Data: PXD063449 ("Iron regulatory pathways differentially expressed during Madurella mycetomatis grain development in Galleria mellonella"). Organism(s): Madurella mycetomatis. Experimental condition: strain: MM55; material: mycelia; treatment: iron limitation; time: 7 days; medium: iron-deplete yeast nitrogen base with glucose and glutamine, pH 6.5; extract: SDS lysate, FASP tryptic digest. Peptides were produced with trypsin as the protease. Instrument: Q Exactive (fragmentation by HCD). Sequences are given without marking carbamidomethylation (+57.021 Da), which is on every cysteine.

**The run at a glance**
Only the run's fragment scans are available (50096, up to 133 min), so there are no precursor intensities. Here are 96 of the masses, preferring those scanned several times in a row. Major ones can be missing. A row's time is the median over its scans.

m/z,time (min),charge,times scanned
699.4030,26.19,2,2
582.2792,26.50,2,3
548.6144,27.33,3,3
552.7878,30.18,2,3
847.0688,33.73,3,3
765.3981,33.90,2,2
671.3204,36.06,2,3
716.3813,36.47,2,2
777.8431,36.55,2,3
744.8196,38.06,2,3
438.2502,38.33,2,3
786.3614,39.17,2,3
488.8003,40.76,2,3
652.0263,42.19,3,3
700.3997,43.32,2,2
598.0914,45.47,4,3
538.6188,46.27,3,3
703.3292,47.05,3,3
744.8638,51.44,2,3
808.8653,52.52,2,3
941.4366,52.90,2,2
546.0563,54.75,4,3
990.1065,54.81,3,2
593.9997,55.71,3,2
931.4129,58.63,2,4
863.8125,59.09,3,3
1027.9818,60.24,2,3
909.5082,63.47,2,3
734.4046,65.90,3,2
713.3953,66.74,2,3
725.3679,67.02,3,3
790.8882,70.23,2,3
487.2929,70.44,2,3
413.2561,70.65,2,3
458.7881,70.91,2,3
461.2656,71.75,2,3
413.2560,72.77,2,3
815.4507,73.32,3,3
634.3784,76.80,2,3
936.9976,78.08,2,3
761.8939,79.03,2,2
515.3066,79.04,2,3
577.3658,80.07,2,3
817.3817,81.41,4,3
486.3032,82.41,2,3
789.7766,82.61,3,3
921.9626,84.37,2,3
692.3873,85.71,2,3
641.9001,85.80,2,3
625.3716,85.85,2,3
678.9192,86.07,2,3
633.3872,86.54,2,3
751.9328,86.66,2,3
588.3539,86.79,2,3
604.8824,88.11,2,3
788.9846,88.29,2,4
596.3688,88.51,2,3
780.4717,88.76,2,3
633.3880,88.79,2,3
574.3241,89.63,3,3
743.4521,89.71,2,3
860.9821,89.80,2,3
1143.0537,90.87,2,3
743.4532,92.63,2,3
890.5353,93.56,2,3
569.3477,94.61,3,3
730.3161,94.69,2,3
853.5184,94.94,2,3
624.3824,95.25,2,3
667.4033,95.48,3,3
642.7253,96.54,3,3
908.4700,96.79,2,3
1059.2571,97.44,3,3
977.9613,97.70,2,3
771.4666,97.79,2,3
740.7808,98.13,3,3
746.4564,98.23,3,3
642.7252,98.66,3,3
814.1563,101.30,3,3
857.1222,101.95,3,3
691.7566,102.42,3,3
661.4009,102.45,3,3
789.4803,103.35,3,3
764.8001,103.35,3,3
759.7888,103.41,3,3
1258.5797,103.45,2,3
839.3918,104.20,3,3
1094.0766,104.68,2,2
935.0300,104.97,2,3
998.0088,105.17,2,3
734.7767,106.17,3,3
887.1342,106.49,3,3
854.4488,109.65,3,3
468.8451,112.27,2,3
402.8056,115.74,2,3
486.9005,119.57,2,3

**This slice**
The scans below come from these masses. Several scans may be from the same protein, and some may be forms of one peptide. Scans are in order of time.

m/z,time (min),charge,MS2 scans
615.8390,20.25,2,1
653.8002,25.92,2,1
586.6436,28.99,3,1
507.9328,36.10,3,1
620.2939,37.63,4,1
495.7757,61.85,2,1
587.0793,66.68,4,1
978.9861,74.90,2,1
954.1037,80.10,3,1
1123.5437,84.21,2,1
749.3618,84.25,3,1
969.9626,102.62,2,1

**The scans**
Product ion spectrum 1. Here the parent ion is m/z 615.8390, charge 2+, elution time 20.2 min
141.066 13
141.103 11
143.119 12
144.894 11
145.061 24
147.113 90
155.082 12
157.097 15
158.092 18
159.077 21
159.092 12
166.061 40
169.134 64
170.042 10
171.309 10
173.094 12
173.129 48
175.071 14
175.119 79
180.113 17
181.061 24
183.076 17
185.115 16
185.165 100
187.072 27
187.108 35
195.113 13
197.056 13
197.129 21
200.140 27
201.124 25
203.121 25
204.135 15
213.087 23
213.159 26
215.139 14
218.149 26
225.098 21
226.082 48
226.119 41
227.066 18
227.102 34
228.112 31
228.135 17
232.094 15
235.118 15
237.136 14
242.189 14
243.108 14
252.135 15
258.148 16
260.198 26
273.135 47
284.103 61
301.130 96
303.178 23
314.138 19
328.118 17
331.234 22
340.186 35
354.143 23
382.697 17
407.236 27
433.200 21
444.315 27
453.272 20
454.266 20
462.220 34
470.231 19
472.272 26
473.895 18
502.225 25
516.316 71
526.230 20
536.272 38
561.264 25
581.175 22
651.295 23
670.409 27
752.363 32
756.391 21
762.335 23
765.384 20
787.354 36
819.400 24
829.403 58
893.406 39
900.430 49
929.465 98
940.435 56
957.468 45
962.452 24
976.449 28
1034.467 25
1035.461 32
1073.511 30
Match: SGSNKSPELLAK (90%)
From: Cullin-1 (MMYC01_204644, A0A175W266)
Assigned peaks: b2 (145.061) | y1 (147.113) | y2-H2O (200.140) | y2-NH3 (201.124) | y2 (218.149) | b3 (232.094) | y3 (331.234) | y4 (444.315) | b6 (561.264) | y6 (670.409) | b8 (787.354) | b9 (900.430)

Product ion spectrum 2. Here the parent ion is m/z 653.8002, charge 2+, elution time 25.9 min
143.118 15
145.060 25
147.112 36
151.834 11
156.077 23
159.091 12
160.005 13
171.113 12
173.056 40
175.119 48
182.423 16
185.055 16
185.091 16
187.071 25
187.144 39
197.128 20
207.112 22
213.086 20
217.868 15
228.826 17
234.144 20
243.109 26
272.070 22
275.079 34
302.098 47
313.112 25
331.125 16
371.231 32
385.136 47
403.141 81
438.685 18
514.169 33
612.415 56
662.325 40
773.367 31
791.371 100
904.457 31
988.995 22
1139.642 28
Match: N(+0.98)GETIECNQIK (98%)
From: Cullin-1 (MMYC01_204644, A0A175W266)
Assigned peaks: a2 (145.060) | y1 (147.112) | b2 (173.056) | int GE (187.071) | int NQ (243.109) | int CN (275.079) | b3 (302.098) | y3-NH3 (371.231) | b4-H2O (385.136) | b4 (403.141) | y5 (662.325) | y6-H2O (773.367) | y6 (791.371) | y7 (904.457)

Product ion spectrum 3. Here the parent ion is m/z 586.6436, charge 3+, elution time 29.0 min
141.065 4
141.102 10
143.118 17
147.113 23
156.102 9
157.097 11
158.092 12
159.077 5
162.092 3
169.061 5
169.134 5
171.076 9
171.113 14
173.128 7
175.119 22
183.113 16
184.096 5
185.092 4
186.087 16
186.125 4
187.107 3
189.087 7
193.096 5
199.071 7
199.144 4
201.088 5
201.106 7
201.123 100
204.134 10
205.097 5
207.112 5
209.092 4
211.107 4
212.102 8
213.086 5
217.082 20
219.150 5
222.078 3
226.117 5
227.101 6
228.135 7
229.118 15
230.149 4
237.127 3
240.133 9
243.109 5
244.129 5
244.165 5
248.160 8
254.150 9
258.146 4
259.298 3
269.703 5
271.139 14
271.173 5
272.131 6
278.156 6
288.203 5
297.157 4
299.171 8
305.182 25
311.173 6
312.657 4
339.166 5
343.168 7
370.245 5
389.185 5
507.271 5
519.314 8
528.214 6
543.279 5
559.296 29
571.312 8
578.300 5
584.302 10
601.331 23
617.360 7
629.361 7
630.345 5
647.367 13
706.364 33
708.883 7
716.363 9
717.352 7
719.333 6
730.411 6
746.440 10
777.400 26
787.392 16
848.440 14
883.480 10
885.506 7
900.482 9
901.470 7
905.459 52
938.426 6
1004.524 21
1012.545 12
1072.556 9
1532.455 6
Match: DLNAGFKEHVQTLGTK (99%)
From: Cullin-1 (MMYC01_204644, A0A175W266)
Assigned peaks: y1 (147.113) | a2 (201.123) | b2-H2O (211.107) | b2 (229.118) | y2-H2O (230.149) | int NAG (243.109) | y2 (248.160) | int LNA (299.171) | y3 (305.182) | y5 (519.314) | y6-H2O (629.361) | y6-NH3 (630.345) | y6 (647.367) | y7 (746.440) | y9 (1012.545)

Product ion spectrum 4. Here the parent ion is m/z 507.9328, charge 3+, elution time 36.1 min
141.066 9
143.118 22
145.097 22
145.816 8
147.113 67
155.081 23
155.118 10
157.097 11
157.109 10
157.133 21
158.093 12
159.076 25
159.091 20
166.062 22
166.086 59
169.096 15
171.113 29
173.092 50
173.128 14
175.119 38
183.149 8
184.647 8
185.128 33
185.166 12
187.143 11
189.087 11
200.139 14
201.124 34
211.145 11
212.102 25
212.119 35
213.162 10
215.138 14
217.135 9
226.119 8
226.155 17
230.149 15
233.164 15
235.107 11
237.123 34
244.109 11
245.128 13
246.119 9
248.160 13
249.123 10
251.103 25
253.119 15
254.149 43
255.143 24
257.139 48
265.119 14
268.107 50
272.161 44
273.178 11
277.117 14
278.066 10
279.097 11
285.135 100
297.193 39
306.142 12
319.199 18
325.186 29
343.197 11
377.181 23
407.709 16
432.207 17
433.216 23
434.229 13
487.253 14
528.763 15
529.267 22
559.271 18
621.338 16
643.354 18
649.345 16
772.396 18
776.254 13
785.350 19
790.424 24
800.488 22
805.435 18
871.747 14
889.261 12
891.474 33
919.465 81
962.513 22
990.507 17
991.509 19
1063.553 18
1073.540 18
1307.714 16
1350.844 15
Match: FHFERPFLEATK (80%); alternatively something else (20%)
From: Cullin-1 (MMYC01_204644, A0A175W266), if the peptide is right
Assigned peaks: y1 (147.113) | y2-H2O (230.149) | y2 (248.160) | a2 (257.139) | y5-H2O(2+) (272.161) | b2 (285.135) | y3 (319.199) | b6(2+) (407.709) | b3 (432.207) | b8-NH3(2+) (529.267) | y7 (805.435)

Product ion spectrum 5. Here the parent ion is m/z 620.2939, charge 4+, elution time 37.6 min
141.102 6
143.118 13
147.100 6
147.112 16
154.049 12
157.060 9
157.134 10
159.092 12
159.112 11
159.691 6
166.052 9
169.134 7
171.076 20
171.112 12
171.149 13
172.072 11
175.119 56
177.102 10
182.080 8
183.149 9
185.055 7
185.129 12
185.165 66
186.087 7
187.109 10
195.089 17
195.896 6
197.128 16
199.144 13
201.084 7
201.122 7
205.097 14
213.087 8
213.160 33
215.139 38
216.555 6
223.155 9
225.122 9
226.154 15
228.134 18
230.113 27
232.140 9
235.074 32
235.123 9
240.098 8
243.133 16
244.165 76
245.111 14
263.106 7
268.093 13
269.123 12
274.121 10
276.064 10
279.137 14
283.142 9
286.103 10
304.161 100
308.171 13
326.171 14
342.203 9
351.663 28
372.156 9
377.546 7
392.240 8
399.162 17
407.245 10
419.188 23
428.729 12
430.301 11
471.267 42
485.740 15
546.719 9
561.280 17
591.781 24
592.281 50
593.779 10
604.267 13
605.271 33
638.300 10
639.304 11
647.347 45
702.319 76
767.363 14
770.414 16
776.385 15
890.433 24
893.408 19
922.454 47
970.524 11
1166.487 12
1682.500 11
Match: IVIN(+0.98)DHCLREPGQENPWDER (45%); alternatively IVINDHCLREPGQENPWDER selected as M+1 (35%); alternatively something else (20%)
From: 6-hydroxytryprostatin B O-methyltransferase (MMYC01_208877, A0A175VSQ6)
Assigned peaks (first sequence): imm(W) (159.092) | y1 (175.119) | a2 (185.165) | b2 (213.160) | int PGQ (283.142) | y2 (304.161) | y5(2+) (351.663) | y3 (419.188) | y4 (605.271) | y5 (702.319) | y14(2+) (893.408)

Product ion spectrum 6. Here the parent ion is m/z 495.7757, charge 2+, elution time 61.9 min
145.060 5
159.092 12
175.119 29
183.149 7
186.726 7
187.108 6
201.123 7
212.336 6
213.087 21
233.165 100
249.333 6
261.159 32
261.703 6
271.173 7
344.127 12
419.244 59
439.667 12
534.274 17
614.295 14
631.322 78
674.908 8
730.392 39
Match: FIVPDMLR (99%)
From: Small nuclear ribonucleoprotein Sm D3 (MMYC01_205114, A0A175W5U8)
Assigned peaks: y1 (175.119) | int PD (213.087) | a2 (233.165) | b2 (261.159) | y2-NH3 (271.173) | int PDM (344.127) | y3 (419.244) | y4 (534.274) | y5-NH3 (614.295) | y5 (631.322) | y6 (730.392)

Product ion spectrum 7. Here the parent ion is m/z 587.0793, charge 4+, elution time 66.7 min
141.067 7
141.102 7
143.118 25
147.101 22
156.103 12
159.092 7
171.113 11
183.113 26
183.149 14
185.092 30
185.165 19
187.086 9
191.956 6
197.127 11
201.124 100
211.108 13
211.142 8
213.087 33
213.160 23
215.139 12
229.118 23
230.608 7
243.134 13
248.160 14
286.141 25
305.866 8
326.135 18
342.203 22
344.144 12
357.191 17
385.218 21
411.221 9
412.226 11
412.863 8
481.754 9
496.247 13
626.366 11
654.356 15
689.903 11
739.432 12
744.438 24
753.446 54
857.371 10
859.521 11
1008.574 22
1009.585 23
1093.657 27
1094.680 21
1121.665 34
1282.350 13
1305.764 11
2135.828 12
Match: unidentified

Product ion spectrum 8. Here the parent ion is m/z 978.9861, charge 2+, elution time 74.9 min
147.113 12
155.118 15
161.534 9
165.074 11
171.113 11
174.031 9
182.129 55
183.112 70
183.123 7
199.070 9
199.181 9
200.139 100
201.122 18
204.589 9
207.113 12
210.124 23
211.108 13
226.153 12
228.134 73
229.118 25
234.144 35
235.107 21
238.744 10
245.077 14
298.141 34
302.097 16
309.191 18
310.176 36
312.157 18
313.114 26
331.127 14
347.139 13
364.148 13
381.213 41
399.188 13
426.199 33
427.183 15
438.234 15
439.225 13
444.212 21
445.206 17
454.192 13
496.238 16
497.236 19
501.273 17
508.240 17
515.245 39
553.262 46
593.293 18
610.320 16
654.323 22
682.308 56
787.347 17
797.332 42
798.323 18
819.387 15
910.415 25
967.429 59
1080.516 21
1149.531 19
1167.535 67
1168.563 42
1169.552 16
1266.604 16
Match: QVVESFVSLGLDEGDFSK selected as M+1 (99%)
From: Cullin-1 (MMYC01_204644, A0A175W266)
Assigned peaks: y1 (147.113) | int LG (171.113) | int SL-H2O (183.112) | a2 (200.139) | int SL (201.122) | int SF-CO (207.113) | b2-H2O (210.124) | b2-NH3 (211.108) | b2 (228.134) | int VE (229.118) | y2 (234.144) | int SF (235.107) | int DE (245.077) | int DEG (302.097) | b3-H2O (309.191) | b3-NH3 (310.176) | int ESF (364.148) | y3 (381.213) | b4-H2O (438.234) | b4-NH3 (439.225) | y4 (496.238) | y5 (553.262) | y6 (682.308) | y7 (797.332) | y8 (910.415) | y9 (967.429) | y10 (1080.516) | y11-H2O (1149.531) | y11 (1167.535) | y12 (1266.604)

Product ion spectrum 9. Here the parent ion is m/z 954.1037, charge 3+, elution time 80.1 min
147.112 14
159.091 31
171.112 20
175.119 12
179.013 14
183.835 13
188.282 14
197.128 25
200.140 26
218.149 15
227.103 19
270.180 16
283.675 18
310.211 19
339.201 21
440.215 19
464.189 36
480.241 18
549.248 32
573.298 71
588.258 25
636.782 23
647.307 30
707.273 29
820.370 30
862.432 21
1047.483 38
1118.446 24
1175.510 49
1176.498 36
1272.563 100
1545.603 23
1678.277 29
Match: GTGFWPLQAPGTNFNPPEEIAGDCER (90%)
From: Cullin-1 (MMYC01_204644, A0A175W266)
Assigned peaks: imm(W) (159.091) | y1 (175.119) | int PE (227.103) | y3 (464.189) | b5 (549.248) | y10(2+) (588.258) | y11(2+) (636.782) | y6 (707.273) | y7 (820.370) | y10 (1175.510) | y11 (1272.563)

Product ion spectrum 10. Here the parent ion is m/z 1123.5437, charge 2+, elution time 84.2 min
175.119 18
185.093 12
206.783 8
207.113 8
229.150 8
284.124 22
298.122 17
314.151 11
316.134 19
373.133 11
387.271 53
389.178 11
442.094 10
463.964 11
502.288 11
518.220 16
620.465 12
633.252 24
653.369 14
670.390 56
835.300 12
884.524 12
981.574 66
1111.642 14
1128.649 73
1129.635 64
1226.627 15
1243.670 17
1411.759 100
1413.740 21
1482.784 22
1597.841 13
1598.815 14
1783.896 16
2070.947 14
Match: MPSFGEDAPADFPTLPADVLR (99%)
From: 6-hydroxytryprostatin B O-methyltransferase (MMYC01_208877, A0A175VSQ6)
Assigned peaks: y1 (175.119) | int PS (185.093) | int DAP (284.124) | b3-H2O (298.122) | b3 (316.134) | int GEDA (373.133) | y3 (387.271) | int PSFGED (633.252) | y6-NH3 (653.369) | y6 (670.390) | y8 (884.524) | y9 (981.574) | y10 (1128.649) | y11-NH3 (1226.627) | y11 (1243.670) | y13 (1411.759) | y14 (1482.784) | y15 (1597.841) | y17 (1783.896)

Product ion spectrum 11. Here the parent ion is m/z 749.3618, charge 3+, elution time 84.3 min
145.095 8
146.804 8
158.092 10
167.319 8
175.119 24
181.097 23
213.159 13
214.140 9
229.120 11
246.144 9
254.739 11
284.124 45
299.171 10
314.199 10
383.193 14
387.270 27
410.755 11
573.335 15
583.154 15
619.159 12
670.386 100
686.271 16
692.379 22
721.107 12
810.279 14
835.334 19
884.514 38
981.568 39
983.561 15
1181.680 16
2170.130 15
Same neutral mass as scan 10, at another charge and at about the same time. Shared peaks include that scan's y1, y3, y6, y8 and y9.
Match: MPSFGEDAPADFPTLPADVLR (90%)
From: 6-hydroxytryprostatin B O-methyltransferase (MMYC01_208877, A0A175VSQ6)
Assigned peaks: y1-NH3 (158.092) | y1 (175.119) | int VL (213.159) | int DAP (284.124) | int PADV (383.193) | y3 (387.270) | y5 (573.335) | y6 (670.386) | b8 (835.334) | y8 (884.514) | y9 (981.568)

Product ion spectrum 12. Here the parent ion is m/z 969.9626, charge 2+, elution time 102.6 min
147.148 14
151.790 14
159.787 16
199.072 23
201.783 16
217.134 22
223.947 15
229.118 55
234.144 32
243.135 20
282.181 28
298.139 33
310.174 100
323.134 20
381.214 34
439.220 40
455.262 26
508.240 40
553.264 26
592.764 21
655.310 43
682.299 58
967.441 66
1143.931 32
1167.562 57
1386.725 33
Match: (-17.03)-QVVESFVSLGLDEGDFSK (90%)
From: Cullin-1 (MMYC01_204644, A0A175W266)
Assigned peaks: int VE (229.118) | y2 (234.144) | a3 (282.181) | b3 (310.174) | y3 (381.214) | b4 (439.220) | b5-H2O (508.240) | y5 (553.264) | b6-H2O (655.310) | y6 (682.299) | y9 (967.441) | y11 (1167.562)

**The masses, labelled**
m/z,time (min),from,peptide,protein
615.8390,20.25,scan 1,SGSNKSPELLAK,Cullin-1 (A0A175W266)
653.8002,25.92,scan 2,N(+0.98)GETIECNQIK,Cullin-1 (A0A175W266)
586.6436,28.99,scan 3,DLNAGFKEHVQTLGTK,Cullin-1 (A0A175W266)
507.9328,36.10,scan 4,FHFERPFLEATK (uncertain),"Cullin-1 (A0A175W266), if the peptide is right"
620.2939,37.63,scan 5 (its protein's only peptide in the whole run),IVIN(+0.98)DHCLREPGQENPWDER (uncertain),6-hydroxytryprostatin B O-methyltransferase (A0A175VSQ6) (rests on one peptide)
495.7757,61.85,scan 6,FIVPDMLR,Small nuclear ribonucleoprotein Sm D3 (A0A175W5U8)
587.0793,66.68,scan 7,not assigned,-
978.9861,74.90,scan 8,QVVESFVSLGLDEGDFSK selected as M+1,Cullin-1 (A0A175W266)
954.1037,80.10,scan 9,GTGFWPLQAPGTNFNPPEEIAGDCER,Cullin-1 (A0A175W266)
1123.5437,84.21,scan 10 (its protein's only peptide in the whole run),MPSFGEDAPADFPTLPADVLR,6-hydroxytryprostatin B O-methyltransferase (A0A175VSQ6) (rests on one peptide)
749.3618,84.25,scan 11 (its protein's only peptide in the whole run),MPSFGEDAPADFPTLPADVLR,6-hydroxytryprostatin B O-methyltransferase (A0A175VSQ6) (rests on one peptide)
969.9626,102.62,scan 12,(-17.03)-QVVESFVSLGLDEGDFSK,Cullin-1 (A0A175W266)

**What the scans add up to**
- Scans 1, 2, 3, 8, 9 and 12: 5 peptides of Cullin-1 (MMYC01_204644, A0A175W266). These scans cover residues 191-219, 409-420, 512-527 and 537-562 of its 768 residues. Scan 4 may belong here too.
- Scans 5, 10 and 11: 2 peptides of 6-hydroxytryprostatin B O-methyltransferase (MMYC01_208877, A0A175VSQ6). These scans cover residues 108-128 and 436-455 of its 587 residues.